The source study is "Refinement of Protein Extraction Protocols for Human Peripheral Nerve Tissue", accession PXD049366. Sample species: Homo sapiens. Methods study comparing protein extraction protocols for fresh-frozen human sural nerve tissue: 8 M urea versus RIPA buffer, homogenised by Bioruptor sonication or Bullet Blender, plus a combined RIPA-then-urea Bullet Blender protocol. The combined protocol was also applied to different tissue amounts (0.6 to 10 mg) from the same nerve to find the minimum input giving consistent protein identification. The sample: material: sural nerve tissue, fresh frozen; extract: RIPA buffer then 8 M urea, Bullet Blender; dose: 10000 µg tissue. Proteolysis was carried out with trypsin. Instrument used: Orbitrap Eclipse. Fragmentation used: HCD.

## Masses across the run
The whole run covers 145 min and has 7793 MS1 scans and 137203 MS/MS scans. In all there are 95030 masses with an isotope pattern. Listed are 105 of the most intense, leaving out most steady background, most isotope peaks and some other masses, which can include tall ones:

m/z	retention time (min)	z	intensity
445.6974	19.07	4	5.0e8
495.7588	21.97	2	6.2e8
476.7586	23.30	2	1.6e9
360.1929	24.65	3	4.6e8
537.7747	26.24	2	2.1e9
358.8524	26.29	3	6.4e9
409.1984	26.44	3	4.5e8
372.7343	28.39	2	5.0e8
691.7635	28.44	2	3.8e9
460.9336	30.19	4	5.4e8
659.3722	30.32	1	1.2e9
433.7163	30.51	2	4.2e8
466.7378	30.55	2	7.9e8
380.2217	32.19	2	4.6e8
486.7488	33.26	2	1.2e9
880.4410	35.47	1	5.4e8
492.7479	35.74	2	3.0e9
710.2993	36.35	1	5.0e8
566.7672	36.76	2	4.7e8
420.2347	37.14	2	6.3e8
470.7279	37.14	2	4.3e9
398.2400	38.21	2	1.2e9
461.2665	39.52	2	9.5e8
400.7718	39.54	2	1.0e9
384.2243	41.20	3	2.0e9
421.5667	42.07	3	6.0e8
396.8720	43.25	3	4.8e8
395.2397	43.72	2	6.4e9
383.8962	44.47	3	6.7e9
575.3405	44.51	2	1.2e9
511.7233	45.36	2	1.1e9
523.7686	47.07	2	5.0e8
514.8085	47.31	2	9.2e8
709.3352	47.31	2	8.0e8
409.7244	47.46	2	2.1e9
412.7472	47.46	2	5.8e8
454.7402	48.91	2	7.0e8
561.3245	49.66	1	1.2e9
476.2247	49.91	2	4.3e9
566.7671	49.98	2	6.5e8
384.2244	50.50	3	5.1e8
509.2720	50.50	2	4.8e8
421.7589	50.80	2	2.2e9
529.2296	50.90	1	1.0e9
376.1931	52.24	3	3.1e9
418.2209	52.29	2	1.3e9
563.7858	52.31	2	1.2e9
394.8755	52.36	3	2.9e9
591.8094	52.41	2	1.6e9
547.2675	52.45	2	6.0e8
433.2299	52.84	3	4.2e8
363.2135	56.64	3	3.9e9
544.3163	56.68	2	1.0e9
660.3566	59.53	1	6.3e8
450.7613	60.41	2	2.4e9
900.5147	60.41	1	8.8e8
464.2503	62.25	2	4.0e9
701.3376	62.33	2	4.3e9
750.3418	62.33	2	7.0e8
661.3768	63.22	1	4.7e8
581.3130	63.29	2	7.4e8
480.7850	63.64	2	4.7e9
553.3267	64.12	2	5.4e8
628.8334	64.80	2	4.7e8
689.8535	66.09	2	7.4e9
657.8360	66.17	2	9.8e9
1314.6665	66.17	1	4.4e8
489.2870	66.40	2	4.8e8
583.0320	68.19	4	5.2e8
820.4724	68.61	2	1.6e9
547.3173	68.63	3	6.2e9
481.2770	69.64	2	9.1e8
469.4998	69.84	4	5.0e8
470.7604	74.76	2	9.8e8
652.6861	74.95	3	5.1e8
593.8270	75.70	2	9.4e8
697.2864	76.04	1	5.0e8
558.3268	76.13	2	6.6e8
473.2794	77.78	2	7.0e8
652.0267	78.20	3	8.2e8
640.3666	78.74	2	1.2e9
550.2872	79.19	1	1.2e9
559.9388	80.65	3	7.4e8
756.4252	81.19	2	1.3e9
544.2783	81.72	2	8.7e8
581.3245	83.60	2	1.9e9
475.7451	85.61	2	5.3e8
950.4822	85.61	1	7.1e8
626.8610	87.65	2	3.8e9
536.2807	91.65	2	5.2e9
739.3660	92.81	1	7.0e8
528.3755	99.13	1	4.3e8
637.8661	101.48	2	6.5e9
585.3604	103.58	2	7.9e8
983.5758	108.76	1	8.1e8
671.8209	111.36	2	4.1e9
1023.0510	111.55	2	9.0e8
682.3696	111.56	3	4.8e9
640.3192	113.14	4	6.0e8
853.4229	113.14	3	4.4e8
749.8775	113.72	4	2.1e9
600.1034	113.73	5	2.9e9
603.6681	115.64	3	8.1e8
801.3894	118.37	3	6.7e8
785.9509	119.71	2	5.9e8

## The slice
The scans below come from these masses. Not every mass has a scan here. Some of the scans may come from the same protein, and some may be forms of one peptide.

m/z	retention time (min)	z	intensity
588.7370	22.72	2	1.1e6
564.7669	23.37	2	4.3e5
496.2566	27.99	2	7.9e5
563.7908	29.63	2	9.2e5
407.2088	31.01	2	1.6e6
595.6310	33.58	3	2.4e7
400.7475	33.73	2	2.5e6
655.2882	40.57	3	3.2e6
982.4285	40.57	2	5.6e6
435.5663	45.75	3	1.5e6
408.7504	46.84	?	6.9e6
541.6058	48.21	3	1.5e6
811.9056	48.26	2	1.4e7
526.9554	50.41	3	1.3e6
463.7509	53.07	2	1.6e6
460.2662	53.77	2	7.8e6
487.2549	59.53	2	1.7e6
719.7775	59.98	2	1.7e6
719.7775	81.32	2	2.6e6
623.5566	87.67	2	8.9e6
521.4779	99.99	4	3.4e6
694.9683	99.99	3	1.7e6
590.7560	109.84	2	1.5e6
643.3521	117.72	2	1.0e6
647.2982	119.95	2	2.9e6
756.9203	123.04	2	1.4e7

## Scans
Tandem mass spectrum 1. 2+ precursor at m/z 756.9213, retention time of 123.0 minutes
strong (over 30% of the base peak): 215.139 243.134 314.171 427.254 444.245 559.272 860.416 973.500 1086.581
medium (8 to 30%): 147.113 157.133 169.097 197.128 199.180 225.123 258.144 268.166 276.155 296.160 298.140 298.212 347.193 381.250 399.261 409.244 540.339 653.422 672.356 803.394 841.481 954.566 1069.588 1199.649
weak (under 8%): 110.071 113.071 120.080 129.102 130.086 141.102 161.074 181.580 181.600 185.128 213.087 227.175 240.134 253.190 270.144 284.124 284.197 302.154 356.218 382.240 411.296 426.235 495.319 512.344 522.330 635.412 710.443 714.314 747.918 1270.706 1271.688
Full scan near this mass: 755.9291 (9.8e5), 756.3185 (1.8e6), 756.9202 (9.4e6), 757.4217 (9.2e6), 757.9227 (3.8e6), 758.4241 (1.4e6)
Fragment matches: 129.10 is y1-H2O, 130.09 is y1-NH3, 141.10 is internal-PA-CO, 147.11 is y1, 157.13 is internal-LA-CO, 169.10 is internal-PA, 185.13 is internal-LA, 199.18 is internal-IL-CO, 213.09 is internal-DP, 215.14 is a2, 225.12 is b2-H2O, 227.18 is internal-IL, 243.13 is b2, 258.14 is y2-H2O, 276.16 is y2, 284.12 is internal-DPA, 284.20 is internal-LLG, 296.16 is b3-H2O, 298.14 is internal-PAE, 298.21 is internal-LAI, 302.15 is internal-LGM, 314.17 is b3, 347.19 is y3, 399.26 is a4, 409.24 is b4-H2O, 411.30 is internal-LAIL, 426.24 is y4-H2O, 427.25 is b4, 444.25 is y4, 512.34 is a5, 522.33 is b5-H2O, 540.34 is b5, 559.27 is y5, 635.41 is b6-H2O, 653.42 is b6, 672.36 is y6, 710.44 is b7, 747.92 is p-H2O^2+, 803.39 is y7, 841.48 is b8, 860.42 is y8, 954.57 is b9, 973.50 is y9, 1069.59 is b10, 1086.58 is y10, 1270.71 is y12
Suggested sequence: ELAILLGMLDPAEK
Probability correct: 99%
Lower-ranked matches: none in contention
Source protein: Peroxiredoxin-6 (PRDX6, P30041)

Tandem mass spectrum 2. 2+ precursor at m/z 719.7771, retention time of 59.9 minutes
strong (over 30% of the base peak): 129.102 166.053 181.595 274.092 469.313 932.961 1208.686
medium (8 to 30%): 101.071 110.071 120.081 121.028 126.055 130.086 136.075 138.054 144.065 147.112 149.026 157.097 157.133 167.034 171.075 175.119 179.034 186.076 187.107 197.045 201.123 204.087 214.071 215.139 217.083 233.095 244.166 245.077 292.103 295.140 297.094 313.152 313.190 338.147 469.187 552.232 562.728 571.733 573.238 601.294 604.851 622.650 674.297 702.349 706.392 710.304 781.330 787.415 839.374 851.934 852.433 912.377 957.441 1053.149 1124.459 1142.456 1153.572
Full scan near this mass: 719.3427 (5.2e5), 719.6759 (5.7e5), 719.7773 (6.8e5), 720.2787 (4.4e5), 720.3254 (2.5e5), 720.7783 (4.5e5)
Fragment matches: 101.07 is Imm-Q, 110.07 is Imm-H, 157.10 is a2, 166.05 is y1, 233.10 is y2-CH4SO, 295.14 is b3-H2O, 297.09 is y2, 313.15 is b3, 338.15 is internal-EHA, 469.19 is internal-MEHA, 562.73 is b10-H2O^2+, 571.73 is b10^2+, 573.24 is b5, 710.30 is b6, 781.33 is b7, 912.38 is b8, 1124.46 is b10-H2O, 1142.46 is b10
Suggested sequence: PSQMEHAMETMM(+15.99)
Probability correct: 95%
Lower-ranked matches: none in contention
Source protein: Protein S100-A10 (S100A10, P60903)

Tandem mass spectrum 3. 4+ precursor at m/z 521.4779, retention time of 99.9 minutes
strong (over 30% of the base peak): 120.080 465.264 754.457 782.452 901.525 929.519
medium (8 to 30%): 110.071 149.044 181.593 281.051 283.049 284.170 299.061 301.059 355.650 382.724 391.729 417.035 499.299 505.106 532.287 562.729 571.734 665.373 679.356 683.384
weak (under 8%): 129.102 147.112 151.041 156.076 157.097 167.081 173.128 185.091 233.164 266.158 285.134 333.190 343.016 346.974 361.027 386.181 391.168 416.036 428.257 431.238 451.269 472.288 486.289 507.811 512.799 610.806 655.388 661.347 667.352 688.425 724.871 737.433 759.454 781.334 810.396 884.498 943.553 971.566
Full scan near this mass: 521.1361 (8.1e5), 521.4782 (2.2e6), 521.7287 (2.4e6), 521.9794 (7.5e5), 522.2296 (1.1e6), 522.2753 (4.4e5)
Relative to scan 2, this peptide measures about 644.34 Da heavier. The peaks in common include that scan's b7 and b10^2+. Moved by the same mass: that scan's y1 to 810.40 (y6 here).
Fragment matches: 110.07 is Imm-H, 120.08 is Imm-F, 129.10 is y1-H2O, 147.11 is y1, 157.10 is a2, 167.08 is b2-H2O, 185.09 is b2, 284.17 is y2, 355.65 is b6^2+, 386.18 is internal-TFH, 391.17 is b7^2+, 431.24 is y3, 532.29 is y4, 562.73 is b10-H2O^2+, 571.73 is b10^2+, 661.35 is y5-H2O, 679.36 is y5, 781.33 is b7, 810.40 is y6
Suggested sequence: PSQMEHAMETMMFTFHK
Probability correct: 99%
Lower-ranked matches: none in contention
Source protein: Protein S100-A10 (S100A10, P60903)

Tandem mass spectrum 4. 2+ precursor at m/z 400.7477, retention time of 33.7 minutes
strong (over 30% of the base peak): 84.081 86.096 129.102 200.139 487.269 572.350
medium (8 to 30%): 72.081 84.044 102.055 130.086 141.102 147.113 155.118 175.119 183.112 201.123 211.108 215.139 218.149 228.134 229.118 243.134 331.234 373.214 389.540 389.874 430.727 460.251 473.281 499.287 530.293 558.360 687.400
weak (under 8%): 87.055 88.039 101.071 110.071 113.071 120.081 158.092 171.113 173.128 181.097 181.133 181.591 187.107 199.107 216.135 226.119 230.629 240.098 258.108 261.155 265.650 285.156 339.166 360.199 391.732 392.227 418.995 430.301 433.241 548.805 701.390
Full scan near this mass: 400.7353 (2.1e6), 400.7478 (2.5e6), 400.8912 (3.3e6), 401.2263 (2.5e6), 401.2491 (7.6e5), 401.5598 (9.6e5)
Fragment matches: 72.08 is Imm-V, 84.04 is Imm-E-H2O, 84.08 is Imm-K-NH3, 86.10 is Imm-L/I, 101.07 is Imm-Q, 102.06 is Imm-E, 129.10 is y1-H2O, 130.09 is y1-NH3, 147.11 is y1, 200.14 is y2-H2O, 201.12 is y2-NH3, 215.14 is a2, 218.15 is y2, 243.13 is b2, 331.23 is y3, 430.30 is y4, 558.36 is y5, 687.40 is y6
Suggested sequence: LEQVIAK
Probability correct: 99%
Lower-ranked matches: none in contention
Source protein: Fibrinogen alpha chain (FGA, P02671) (or a close relative)

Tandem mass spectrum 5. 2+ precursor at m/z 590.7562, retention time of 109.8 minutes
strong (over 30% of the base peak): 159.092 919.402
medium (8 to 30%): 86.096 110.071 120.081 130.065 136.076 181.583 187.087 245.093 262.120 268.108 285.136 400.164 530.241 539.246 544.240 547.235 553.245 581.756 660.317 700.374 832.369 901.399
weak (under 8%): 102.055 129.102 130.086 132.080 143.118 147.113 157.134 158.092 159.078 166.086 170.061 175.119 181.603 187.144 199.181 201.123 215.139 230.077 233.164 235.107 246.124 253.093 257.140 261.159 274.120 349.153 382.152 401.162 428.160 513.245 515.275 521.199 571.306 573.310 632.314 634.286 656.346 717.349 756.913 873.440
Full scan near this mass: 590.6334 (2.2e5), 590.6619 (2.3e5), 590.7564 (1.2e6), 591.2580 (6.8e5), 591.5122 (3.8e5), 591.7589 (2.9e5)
Fragment matches: 86.10 is Imm-L/I, 110.07 is Imm-H, 120.08 is Imm-F, 159.09 is Imm-W, 233.16 is internal-FL-CO, 246.12 is internal-SW-CO, 253.09 is internal-HD, 257.14 is a2, 261.16 is internal-FL, 262.12 is y2, 274.12 is internal-SW, 285.14 is b2, 349.15 is y3, 382.15 is b3-H2O, 400.16 is b3, 513.25 is internal-HDFL, 521.20 is y5, 544.24 is b9-H2O^2+, 547.24 is b4, 553.25 is b9^2+, 581.76 is p-H2O^2+, 634.29 is y6, 660.32 is b5, 717.35 is b6, 832.37 is b7, 901.40 is b8-H2O, 919.40 is b8
Suggested sequence: FHDFLGDSWG
Probability correct: 99%
Lower-ranked matches: none in contention
Source protein: Peroxiredoxin-6 (PRDX6, P30041)

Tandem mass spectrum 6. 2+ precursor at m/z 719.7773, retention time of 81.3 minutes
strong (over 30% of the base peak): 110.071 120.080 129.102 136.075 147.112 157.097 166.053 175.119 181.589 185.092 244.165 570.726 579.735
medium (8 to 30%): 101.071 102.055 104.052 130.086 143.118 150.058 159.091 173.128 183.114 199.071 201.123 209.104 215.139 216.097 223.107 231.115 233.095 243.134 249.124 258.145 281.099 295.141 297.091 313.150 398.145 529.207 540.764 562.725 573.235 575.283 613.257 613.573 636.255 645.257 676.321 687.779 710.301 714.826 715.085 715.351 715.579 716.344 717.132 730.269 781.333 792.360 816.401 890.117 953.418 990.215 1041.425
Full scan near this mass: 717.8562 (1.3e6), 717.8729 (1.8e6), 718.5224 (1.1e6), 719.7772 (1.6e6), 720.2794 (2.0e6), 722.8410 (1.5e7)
Same precursor as scan 2, but 21 min later. A modification may sit on another residue here, which would move the fragments between the two sites. The peaks in common include scan 2's b3, b5, b6 and b7.
Fragment matches: 101.07 is Imm-Q, 102.06 is Imm-E, 104.05 is Imm-M, 110.07 is Imm-H, 150.06 is y1, 157.10 is a2, 185.09 is b2, 281.10 is y2, 295.14 is b3-H2O, 313.15 is b3, 529.21 is b9^2+, 570.73 is b10-H2O^2+, 573.24 is b5, 579.74 is b10^2+, 636.26 is b11-H2O^2+, 645.26 is b11^2+, 687.78 is p-CH4SO^2+, 710.30 is b6, 781.33 is b7
Suggested sequence: PSQMEHAM(+15.99)ETMM
Probability correct: 75%
Lower-ranked matches: PSQMEHAMETM(+15.99)M - 20%
Positional isomers that this scan does not fully resolve.
Source protein: Protein S100-A10 (S100A10, P60903)

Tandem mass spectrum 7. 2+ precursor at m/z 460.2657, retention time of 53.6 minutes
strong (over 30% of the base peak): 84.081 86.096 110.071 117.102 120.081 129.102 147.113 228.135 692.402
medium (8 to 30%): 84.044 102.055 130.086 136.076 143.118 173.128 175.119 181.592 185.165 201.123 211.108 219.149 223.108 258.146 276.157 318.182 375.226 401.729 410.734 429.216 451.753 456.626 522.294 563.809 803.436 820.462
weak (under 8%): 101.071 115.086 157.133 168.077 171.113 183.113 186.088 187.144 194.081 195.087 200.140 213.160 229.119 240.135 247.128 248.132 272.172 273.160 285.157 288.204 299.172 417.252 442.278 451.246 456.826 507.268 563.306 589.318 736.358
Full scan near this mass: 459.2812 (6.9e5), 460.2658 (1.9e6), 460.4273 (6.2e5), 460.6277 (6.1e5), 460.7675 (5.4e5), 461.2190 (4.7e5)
Fragment matches: 84.04 is Imm-E-H2O, 84.08 is Imm-K-NH3, 86.10 is Imm-L/I, 101.07 is Imm-Q, 102.06 is Imm-E, 120.08 is Imm-F, 129.10 is y1-H2O, 130.09 is y1-NH3, 143.12 is internal-GI-CO, 147.11 is y1, 171.11 is internal-GI, 186.09 is internal-QG, 200.14 is a2, 201.12 is internal-VE-CO, 211.11 is b2-NH3, 228.14 is b2, 229.12 is internal-VE, 258.15 is y2-H2O, 276.16 is y2, 285.16 is b3, 299.17 is internal-QGI, 318.18 is internal-GIF, 375.23 is y3, 401.73 is y7-H2O^2+, 410.73 is y7^2+, 417.25 is internal-GIFV, 451.75 is p-NH3^2+, 522.29 is y4, 692.40 is y6, 803.44 is y7-NH3, 820.46 is y7
Suggested sequence: VQGIFVEK
Probability correct: 99%
Lower-ranked matches: none in contention
Source protein: Ras-related protein Rap-1A (RAP1A, P62834) (or a close relative)

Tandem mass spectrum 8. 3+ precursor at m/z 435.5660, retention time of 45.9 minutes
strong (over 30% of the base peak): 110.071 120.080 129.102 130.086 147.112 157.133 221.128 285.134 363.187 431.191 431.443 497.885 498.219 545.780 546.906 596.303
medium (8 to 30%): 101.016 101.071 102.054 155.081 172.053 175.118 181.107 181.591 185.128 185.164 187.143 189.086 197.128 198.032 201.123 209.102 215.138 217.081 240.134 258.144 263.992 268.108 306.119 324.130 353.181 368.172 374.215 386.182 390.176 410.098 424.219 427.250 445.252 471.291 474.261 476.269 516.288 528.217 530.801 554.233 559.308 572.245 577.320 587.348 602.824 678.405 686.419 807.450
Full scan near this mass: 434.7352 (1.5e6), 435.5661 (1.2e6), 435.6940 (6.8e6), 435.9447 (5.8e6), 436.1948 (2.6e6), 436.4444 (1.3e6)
Fragment matches: 110.07 is Imm-H, 129.10 is y1-H2O, 130.09 is y1-NH3, 147.11 is y1, 187.14 is a2, 197.13 is b2-H2O, 215.14 is b2, 545.78 is y10^2+, 596.30 is y11^2+
Suggested sequence: ITDSAGHILYSK
Probability correct: 90%
Lower-ranked matches: none in contention
Source protein: Transmembrane emp24 domain-containing protein 10 (TMED10, P49755)

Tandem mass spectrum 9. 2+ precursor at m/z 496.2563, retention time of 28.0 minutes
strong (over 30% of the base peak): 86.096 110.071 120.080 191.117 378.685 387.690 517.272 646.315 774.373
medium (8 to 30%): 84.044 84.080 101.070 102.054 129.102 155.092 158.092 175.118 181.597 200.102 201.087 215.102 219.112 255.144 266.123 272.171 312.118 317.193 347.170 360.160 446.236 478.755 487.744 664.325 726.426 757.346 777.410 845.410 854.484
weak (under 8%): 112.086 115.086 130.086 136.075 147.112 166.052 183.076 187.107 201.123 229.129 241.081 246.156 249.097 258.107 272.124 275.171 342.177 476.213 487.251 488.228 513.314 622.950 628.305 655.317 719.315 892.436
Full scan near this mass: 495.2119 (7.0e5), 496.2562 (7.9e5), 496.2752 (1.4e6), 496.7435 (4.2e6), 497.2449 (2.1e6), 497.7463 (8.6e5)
Fragment matches: 84.08 is Imm-K-NH3, 86.10 is Imm-L/I, 129.10 is y1-H2O, 130.09 is y1-NH3, 147.11 is y1, 187.11 is a2, 215.10 is b2, 275.17 is y3, 487.25 is p-H2O^2+, 487.74 is p-NH3^2+, 646.32 is y7-H2O, 664.33 is y7, 777.41 is y8, 892.44 is y9
Suggested sequence: VDISSNTAGK
Probability correct: 85%
Lower-ranked matches: none in contention
Source protein: Neutral alpha-glucosidase AB (GANAB, Q14697)

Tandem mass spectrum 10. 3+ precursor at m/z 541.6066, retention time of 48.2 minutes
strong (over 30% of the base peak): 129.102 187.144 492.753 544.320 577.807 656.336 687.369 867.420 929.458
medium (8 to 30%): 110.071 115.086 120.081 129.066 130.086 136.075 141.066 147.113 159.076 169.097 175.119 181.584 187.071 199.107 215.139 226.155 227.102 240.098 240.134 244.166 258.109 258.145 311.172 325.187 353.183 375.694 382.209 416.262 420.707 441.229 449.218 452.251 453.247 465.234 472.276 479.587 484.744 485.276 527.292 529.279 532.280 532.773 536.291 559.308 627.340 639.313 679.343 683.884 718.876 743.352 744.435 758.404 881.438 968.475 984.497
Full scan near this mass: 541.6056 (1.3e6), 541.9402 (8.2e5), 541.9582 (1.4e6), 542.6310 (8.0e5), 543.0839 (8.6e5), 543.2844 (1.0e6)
Fragment matches: 129.10 is y1-H2O, 130.09 is y1-NH3, 147.11 is y1, 159.08 is a2, 187.07 is b2, 258.15 is y2-H2O, 472.28 is y4, 479.59 is y16^3+, 492.75 is y10^2+, 559.31 is y5, 639.31 is b8, 687.37 is y7, 718.88 is y16^2+, 758.40 is y8, 984.50 is y10
Suggested sequence: GEPAAAAAPEAGASPVEK
Probability correct: 90%
Lower-ranked matches: none in contention
Source protein: Myristoylated alanine-rich C-kinase substrate (MARCKS, P29966)

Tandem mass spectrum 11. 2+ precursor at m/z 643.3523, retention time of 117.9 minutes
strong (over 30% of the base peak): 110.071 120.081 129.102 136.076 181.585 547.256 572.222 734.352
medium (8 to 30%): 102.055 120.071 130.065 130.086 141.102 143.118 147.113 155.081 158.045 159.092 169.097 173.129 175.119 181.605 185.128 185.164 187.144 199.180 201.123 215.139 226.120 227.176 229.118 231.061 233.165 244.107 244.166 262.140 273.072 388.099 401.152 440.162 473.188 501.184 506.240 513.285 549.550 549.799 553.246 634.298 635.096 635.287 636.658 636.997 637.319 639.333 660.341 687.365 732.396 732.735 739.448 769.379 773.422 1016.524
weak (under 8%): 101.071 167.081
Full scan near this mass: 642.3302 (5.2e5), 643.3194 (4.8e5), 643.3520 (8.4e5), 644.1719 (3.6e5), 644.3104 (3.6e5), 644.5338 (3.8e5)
Fragment matches: 129.10 is a2, 130.09 is y1-NH3, 147.11 is y1, 159.09 is Imm-W, 262.14 is y2, 513.29 is b5, 547.26 is y5, 660.34 is y6, 739.45 is b7, 773.42 is y7, 1016.52 is y9
Suggested sequence: VGIGWLIPGMDK
Probability correct: 99%
Lower-ranked matches: none in contention
Source protein: Peptidyl-prolyl cis-trans isomerase FKBP9 (FKBP9, O95302)

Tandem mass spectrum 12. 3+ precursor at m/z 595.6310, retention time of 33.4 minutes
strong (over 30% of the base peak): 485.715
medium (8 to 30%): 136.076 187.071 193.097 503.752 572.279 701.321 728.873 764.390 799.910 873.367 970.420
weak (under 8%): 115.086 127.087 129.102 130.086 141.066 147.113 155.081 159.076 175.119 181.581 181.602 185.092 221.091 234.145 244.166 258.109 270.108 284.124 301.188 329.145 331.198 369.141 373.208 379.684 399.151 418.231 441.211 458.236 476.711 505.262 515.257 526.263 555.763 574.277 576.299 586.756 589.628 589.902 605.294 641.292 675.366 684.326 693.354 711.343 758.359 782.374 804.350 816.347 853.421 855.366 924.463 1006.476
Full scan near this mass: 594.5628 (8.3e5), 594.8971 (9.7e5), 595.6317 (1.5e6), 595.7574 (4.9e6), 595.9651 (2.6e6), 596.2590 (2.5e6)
Fragment matches: 129.10 is y1-H2O, 130.09 is y1-NH3, 147.11 is y1, 159.08 is a2, 187.07 is b2, 234.15 is y2, 258.11 is b3, 284.12 is internal-PGE, 329.15 is b4, 331.20 is y3, 418.23 is y4, 505.26 is y5, 555.76 is b12^2+, 576.30 is y6, 589.63 is p-H2O^3+, 605.29 is b13^2+, 675.37 is y7, 684.33 is b15^2+, 693.35 is y14^2+, 728.87 is y15^2+, 764.39 is y16^2+, 782.37 is b8, 799.91 is y17^2+
Suggested sequence: GEAAAERPGEAAVASSPSK
Probability correct: 99%
Lower-ranked matches: none in contention
Source protein: Myristoylated alanine-rich C-kinase substrate (MARCKS, P29966)
Likely co-fragmented peptide: GYPGDEGGPGER (2+, m/z 595.76): 175.12 is y1, 221.09 is b2, 458.24 is y4, 515.26 is y5, 572.28 is y6, 701.32 is y7, 816.35 is y8, 873.37 is y9, 970.42 is y10

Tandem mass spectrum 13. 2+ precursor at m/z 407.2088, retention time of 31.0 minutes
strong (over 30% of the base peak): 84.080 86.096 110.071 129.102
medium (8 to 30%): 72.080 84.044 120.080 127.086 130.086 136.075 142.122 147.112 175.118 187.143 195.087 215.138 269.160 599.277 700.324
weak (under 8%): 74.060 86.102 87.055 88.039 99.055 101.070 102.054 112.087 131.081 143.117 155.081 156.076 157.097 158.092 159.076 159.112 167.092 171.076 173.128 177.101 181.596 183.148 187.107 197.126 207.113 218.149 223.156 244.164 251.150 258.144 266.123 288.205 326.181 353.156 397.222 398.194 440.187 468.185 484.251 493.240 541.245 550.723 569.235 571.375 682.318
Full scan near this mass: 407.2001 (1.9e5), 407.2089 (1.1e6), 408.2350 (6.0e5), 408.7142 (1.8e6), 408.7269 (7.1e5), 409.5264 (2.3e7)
Fragment matches: 74.06 is Imm-T, 86.10 is Imm-L/I, 88.04 is Imm-D, 110.07 is Imm-H, 131.08 is internal-SA-CO, 159.08 is internal-SA, 167.09 is internal-GH-CO, 187.14 is a2, 195.09 is internal-GH, 197.13 is b2-H2O, 215.14 is b2, 251.15 is y2-H2O, 266.12 is internal-AGH, 269.16 is y2, 326.18 is y3, 353.16 is internal-SAGH, 397.22 is y4, 484.25 is y5, 599.28 is y6, 682.32 is b7, 700.32 is y7
Suggested sequence: ITDSAGHI
Probability correct: 99%
Lower-ranked matches: none in contention
Source protein: Transmembrane emp24 domain-containing protein 10 (TMED10, P49755)

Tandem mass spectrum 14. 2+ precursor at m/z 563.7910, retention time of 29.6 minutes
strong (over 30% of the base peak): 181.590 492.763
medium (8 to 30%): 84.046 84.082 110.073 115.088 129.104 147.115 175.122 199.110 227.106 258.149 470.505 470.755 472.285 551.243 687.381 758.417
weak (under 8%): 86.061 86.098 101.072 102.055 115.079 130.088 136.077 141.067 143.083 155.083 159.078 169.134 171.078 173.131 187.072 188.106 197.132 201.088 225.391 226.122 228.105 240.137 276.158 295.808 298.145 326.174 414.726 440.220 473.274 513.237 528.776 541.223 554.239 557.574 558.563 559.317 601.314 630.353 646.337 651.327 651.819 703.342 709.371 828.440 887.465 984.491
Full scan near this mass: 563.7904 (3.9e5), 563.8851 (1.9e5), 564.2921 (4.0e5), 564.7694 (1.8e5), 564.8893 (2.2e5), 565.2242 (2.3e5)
Compared with scan 10, this peptide measures about 496.23 Da lighter. The peaks in common include scan 10's y1, y4, y5, y7, y8 and y10^2+. Shifted by that mass: that scan's b8 to 143.08 (b2 here).
Fragment matches: 84.05 is Imm-E-H2O, 84.08 is Imm-K-NH3, 102.06 is Imm-E, 115.09 is a2, 129.10 is y1-H2O, 130.09 is y1-NH3, 141.07 is internal-AS-H2O, 143.08 is b2, 147.12 is y1, 159.08 is internal-AS, 169.13 is internal-PV-CO, 197.13 is internal-PV, 199.11 is internal-PE-CO, 201.09 is internal-EA, 227.11 is internal-PE, 240.14 is b3, 258.15 is y2-H2O, 276.16 is y2, 298.15 is internal-APE, 326.17 is internal-PVE, 440.22 is b5, 472.29 is y4, 492.76 is y10^2+, 513.24 is internal-PEAGAS, 559.32 is y5, 630.35 is y6, 687.38 is y7, 758.42 is y8, 887.47 is y9
Suggested sequence: AAPEAGASPVEK
Probability correct: 99%
Lower-ranked matches: none in contention
Source protein: Myristoylated alanine-rich C-kinase substrate (MARCKS, P29966)

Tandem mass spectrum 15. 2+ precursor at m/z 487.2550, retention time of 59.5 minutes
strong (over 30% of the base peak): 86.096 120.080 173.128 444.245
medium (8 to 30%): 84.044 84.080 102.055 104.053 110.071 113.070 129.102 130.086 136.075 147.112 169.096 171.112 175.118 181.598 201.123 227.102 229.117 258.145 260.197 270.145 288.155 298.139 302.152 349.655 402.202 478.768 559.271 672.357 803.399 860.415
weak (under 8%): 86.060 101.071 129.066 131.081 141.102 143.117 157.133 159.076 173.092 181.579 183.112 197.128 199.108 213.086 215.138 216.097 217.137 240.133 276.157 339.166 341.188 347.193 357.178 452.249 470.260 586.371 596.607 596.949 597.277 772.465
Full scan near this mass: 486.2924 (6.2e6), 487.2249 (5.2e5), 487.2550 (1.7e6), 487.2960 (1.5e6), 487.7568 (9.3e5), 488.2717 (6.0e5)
Compared with scan 1, the neutral mass is about 539.33 Da lighter. Recurring here: that scan's y1, y2, y3, y4, y5, y6, y7 and y8. Moved by the same mass: that scan's b7 to 171.11 (b2 here), b8 to 302.15 (b3 here).
Fragment matches: 84.04 is Imm-E-H2O, 84.08 is Imm-K-NH3, 86.10 is Imm-L/I, 102.06 is Imm-E, 104.05 is Imm-M, 129.10 is y1-H2O, 130.09 is y1-NH3, 143.12 is a2, 147.11 is y1, 171.11 is b2, 258.15 is y2-H2O, 276.16 is y2, 298.14 is internal-PAE, 302.15 is b3, 347.19 is y3, 402.20 is y7^2+, 444.25 is y4, 559.27 is y5, 672.36 is y6, 803.40 is y7, 860.42 is y8
Suggested sequence: LGMLDPAEK
Probability correct: 99%
Lower-ranked matches: none in contention
Source protein: Peroxiredoxin-6 (PRDX6, P30041)

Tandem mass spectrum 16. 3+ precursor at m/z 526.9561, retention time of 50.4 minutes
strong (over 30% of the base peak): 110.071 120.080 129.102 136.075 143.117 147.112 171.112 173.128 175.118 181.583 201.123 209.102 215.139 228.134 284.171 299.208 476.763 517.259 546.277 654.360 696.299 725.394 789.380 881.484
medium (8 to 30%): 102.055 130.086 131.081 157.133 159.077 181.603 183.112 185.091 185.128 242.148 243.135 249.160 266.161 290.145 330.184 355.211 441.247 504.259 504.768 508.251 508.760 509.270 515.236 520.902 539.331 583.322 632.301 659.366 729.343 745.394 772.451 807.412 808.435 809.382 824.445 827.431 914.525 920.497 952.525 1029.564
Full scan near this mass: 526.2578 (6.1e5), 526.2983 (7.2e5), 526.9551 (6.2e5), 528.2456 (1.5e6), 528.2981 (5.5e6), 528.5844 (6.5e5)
Fragment matches: 110.07 is Imm-H, 131.08 is a2, 136.08 is Imm-Y, 159.08 is b2, 175.12 is y1, 330.18 is y5^2+, 546.28 is y4, 583.32 is y10^2+, 654.36 is y12^2+, 659.37 is y5, 772.45 is y6, 807.41 is b9, 914.53 is y8, 920.50 is b10
Suggested sequence: SAIAAHNAALLAYHR
Probability correct: 99%
Lower-ranked matches: none in contention
Source protein: Prenylcysteine oxidase 1 (PCYOX1, Q9UHG3)

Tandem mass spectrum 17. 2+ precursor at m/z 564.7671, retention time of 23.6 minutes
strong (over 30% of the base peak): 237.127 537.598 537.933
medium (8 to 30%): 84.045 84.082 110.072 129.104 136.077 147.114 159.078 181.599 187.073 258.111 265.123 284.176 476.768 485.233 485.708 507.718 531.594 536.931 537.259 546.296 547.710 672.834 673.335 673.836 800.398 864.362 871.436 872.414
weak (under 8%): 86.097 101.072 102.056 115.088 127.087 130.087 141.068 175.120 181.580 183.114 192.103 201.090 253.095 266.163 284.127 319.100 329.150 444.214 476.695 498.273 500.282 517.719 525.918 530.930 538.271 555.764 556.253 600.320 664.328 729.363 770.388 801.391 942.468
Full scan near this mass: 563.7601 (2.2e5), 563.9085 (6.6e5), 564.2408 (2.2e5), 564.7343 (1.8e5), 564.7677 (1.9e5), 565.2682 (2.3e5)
Relative to scan 12, this peptide measures about 656.35 Da lighter. Shared peaks include scan 12's b2, b3 and b4.
Fragment matches: 84.05 is Imm-E-H2O, 102.06 is Imm-E, 159.08 is a2, 187.07 is b2, 258.11 is b3, 329.15 is b4, 444.21 is y5, 555.76 is p-H2O^2+, 600.32 is y6, 729.36 is y7, 800.40 is y8, 871.44 is y9, 942.47 is y10
Suggested sequence: GEAAAERPGEAA
Probability correct: 90%
Lower-ranked matches: none in contention
Source protein: Myristoylated alanine-rich C-kinase substrate (MARCKS, P29966)

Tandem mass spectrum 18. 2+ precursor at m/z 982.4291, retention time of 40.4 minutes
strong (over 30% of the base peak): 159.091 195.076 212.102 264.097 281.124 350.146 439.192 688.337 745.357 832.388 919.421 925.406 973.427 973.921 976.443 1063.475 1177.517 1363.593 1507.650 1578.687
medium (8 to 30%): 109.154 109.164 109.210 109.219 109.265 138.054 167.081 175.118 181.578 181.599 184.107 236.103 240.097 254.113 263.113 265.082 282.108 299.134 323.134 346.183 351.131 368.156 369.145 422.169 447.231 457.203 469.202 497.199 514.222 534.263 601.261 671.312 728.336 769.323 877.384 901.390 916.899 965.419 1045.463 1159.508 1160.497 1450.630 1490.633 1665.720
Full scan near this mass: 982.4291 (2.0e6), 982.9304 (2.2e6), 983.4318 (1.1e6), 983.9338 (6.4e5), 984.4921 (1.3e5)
Fragment matches: 159.09 is Imm-W, 175.12 is y1, 184.11 is a2, 195.08 is b2-NH3, 212.10 is b2, 281.12 is b3-H2O, 282.11 is b3-NH3, 299.13 is b3, 346.18 is y3, 368.16 is b4-H2O, 439.19 is b5-H2O, 447.23 is y4, 457.20 is b5, 497.20 is b6-NH3, 514.22 is b6, 534.26 is y5, 601.26 is b7, 671.31 is y7-NH3, 688.34 is y7, 728.34 is y8-NH3, 745.36 is y8, 769.32 is b8-H2O, 832.39 is y9, 916.90 is y20-NH3^2+, 919.42 is y10, 925.41 is y20^2+, 973.43 is p-H2O^2+, 973.92 is p-NH3^2+, 976.44 is y11, 1045.46 is y12-H2O, 1063.48 is y12, 1159.51 is y13-H2O, 1160.50 is y13-NH3, 1177.52 is y13, 1363.59 is y14, 1450.63 is y15, 1490.63 is y16-NH3, 1507.65 is y16, 1578.69 is y17, 1665.72 is y18
Suggested sequence: NPSSAGSWNSGSSGPGSTGNR
Probability correct: 99%
Lower-ranked matches: none in contention
Source protein: Fibrinogen alpha chain (FGA, P02671)

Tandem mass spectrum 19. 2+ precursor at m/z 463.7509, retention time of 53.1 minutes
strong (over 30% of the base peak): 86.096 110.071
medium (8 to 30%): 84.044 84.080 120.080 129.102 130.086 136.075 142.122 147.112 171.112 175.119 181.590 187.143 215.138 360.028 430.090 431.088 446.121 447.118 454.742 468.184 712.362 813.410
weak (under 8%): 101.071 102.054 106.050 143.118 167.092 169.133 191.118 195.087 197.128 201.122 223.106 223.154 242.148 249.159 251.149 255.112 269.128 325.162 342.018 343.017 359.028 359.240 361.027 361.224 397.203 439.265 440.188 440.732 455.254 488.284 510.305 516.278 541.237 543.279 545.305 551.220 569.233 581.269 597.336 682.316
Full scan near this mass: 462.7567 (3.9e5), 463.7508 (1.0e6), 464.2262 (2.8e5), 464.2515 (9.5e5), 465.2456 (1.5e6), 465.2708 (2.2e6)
Against scan 13, this peptide measures about 113.08 Da heavier. Shared peaks include that scan's b2 and b7. Shifted by that mass: that scan's y3 to 439.27 (y4 here), y4 to 510.31 (y5 here), y5 to 597.34 (y6 here), y6 to 712.36 (y7 here), y7 to 813.41 (y8 here).
Fragment matches: 86.10 is Imm-L/I, 110.07 is Imm-H, 167.09 is internal-GH-CO, 187.14 is a2, 195.09 is internal-GH, 197.13 is b2-H2O, 215.14 is b2, 223.15 is internal-HI-CO, 251.15 is internal-HI, 439.27 is y4, 454.74 is p-H2O^2+, 510.31 is y5, 597.34 is y6, 682.32 is b7, 712.36 is y7, 813.41 is y8
Suggested sequence: ITDSAGHIL
Probability correct: 99%
Lower-ranked matches: none in contention
Source protein: Transmembrane emp24 domain-containing protein 10 (TMED10, P49755)

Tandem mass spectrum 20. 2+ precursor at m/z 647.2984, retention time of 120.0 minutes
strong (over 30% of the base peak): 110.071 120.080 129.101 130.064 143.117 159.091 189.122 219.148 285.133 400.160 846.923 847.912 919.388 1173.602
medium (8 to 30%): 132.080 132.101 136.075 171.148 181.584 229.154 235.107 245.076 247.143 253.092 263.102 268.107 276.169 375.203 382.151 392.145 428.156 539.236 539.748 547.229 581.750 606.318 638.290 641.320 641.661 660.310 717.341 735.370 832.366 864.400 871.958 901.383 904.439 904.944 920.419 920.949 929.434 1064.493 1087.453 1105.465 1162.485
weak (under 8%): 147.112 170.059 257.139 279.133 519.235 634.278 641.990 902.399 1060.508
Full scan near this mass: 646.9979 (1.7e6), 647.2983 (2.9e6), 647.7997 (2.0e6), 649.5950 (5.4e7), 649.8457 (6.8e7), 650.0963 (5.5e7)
Compared with scan 5, this peptide measures about 113.08 Da heavier. Shared peaks include that scan's b2, b3, b4, b5, b6, b7 and b8. Shifted by that mass: that scan's y2 to 375.20 (y3 here), y5 to 634.28 (y6 here).
Fragment matches: 110.07 is Imm-H, 120.08 is Imm-F, 132.10 is y1, 159.09 is Imm-W, 189.12 is y2, 235.11 is internal-DF-CO, 253.09 is internal-HD, 257.14 is a2, 263.10 is internal-DF, 285.13 is b2, 375.20 is y3, 382.15 is b3-H2O, 400.16 is b3, 519.24 is a4, 547.23 is b4, 581.75 is b10^2+, 634.28 is y6, 638.29 is p-H2O^2+, 660.31 is b5, 717.34 is b6, 832.37 is b7, 901.38 is b8-H2O, 919.39 is b8, 1087.45 is b9-H2O, 1105.47 is b9, 1162.49 is b10
Suggested sequence: FHDFLGDSWGI
Probability correct: 99%
Lower-ranked matches: none in contention
Source protein: Peroxiredoxin-6 (PRDX6, P30041)

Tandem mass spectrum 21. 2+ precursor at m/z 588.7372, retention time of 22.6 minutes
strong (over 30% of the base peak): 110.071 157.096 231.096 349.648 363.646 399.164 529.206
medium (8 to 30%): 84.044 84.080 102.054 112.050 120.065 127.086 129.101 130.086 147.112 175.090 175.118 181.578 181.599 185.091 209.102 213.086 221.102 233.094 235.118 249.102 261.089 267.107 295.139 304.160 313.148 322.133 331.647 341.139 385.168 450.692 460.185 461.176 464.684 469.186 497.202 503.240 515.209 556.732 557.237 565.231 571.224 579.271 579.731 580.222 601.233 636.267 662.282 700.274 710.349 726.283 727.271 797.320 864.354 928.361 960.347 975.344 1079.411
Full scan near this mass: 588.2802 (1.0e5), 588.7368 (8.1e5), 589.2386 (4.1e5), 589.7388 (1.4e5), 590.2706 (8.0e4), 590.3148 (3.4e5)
Fragment matches: 84.04 is Imm-E-H2O, 102.05 is y1-H2O, 110.07 is Imm-H, 120.07 is y1, 157.10 is a2, 185.09 is b2, 209.10 is internal-HA, 231.10 is y2-H2O, 233.09 is internal-ME-CO, 261.09 is internal-ME, 267.11 is internal-EH, 295.14 is b3-H2O, 313.15 is b3, 363.65 is b6^2+, 399.16 is b7^2+, 460.19 is b4, 464.68 is b8^2+, 469.19 is internal-EHAM, 529.21 is b9^2+, 556.73 is p-CH4SO^2+, 557.24 is p-CH4SO^2+ M+1, 579.73 is p-H2O^2+, 580.22 is p-NH3^2+, 662.28 is b6-CH4SO, 726.28 is b6, 797.32 is b7, 928.36 is b8, 975.34 is y8-NH3, 1079.41 is y9
Suggested sequence: PSQM(+15.99)EHAMET
Probability correct: 99%
Lower-ranked matches: none in contention
Source protein: Protein S100-A10 (S100A10, P60903)

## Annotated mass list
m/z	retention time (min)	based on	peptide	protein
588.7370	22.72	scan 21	PSQM(+15.99)EHAMET	S100A10
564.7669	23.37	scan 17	GEAAAERPGEAA	MARCKS
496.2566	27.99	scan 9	VDISSNTAGK	GANAB
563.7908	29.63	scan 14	AAPEAGASPVEK	MARCKS
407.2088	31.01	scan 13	ITDSAGHI	TMED10
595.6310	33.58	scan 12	GEAAAERPGEAAVASSPSK	MARCKS
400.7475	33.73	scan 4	LEQVIAK	FGA (or a close relative)
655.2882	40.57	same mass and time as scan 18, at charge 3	NPSSAGSWNSGSSGPGSTGNR	FGA
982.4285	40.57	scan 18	NPSSAGSWNSGSSGPGSTGNR	FGA
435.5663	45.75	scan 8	ITDSAGHILYSK	TMED10
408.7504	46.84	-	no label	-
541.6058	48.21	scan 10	GEPAAAAAPEAGASPVEK	MARCKS
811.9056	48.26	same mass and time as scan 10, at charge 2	GEPAAAAAPEAGASPVEK	MARCKS
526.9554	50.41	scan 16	SAIAAHNAALLAYHR	PCYOX1
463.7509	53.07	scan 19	ITDSAGHIL	TMED10
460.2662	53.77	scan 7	VQGIFVEK	RAP1A (or a close relative)
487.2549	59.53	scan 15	LGMLDPAEK	PRDX6
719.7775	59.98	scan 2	PSQMEHAMETMM(+15.99)	S100A10
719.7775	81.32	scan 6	PSQMEHAM(+15.99)ETMM (site uncertain)	S100A10
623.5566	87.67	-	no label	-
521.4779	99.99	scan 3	PSQMEHAMETMMFTFHK	S100A10
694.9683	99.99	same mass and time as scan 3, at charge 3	PSQMEHAMETMMFTFHK	S100A10
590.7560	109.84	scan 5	FHDFLGDSWG	PRDX6
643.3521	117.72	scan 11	VGIGWLIPGMDK	FKBP9
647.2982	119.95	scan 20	FHDFLGDSWGI	PRDX6
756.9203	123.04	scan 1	ELAILLGMLDPAEK	PRDX6

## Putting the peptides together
- Scans 1, 5, 15 and 20: 4 peptides of Peroxiredoxin-6 (PRDX6, P30041). These scans cover residues 25-35 and 109-122 of its 224 residues.
- Scans 2, 3, 6 and 21: 3 peptides of Protein S100-A10 (S100A10, P60903). These scans cover residues 2-18 of its 97 residues.
- Scans 4 and 18: 2 peptides of Fibrinogen alpha chain (FGA, P02671). These scans cover residues 204-210 and 288-308 of its 866 residues. 1 of the peptides could also come from a close relative.
- Scans 8, 13 and 19: 3 peptides of Transmembrane emp24 domain-containing protein 10 (TMED10, P49755). These scans cover residues 76-87 of its 219 residues.
- Scans 10, 12, 14 and 17: 4 peptides of Myristoylated alanine-rich C-kinase substrate (MARCKS, P29966). These scans cover residues 12-30 and 88-105 of its 332 residues.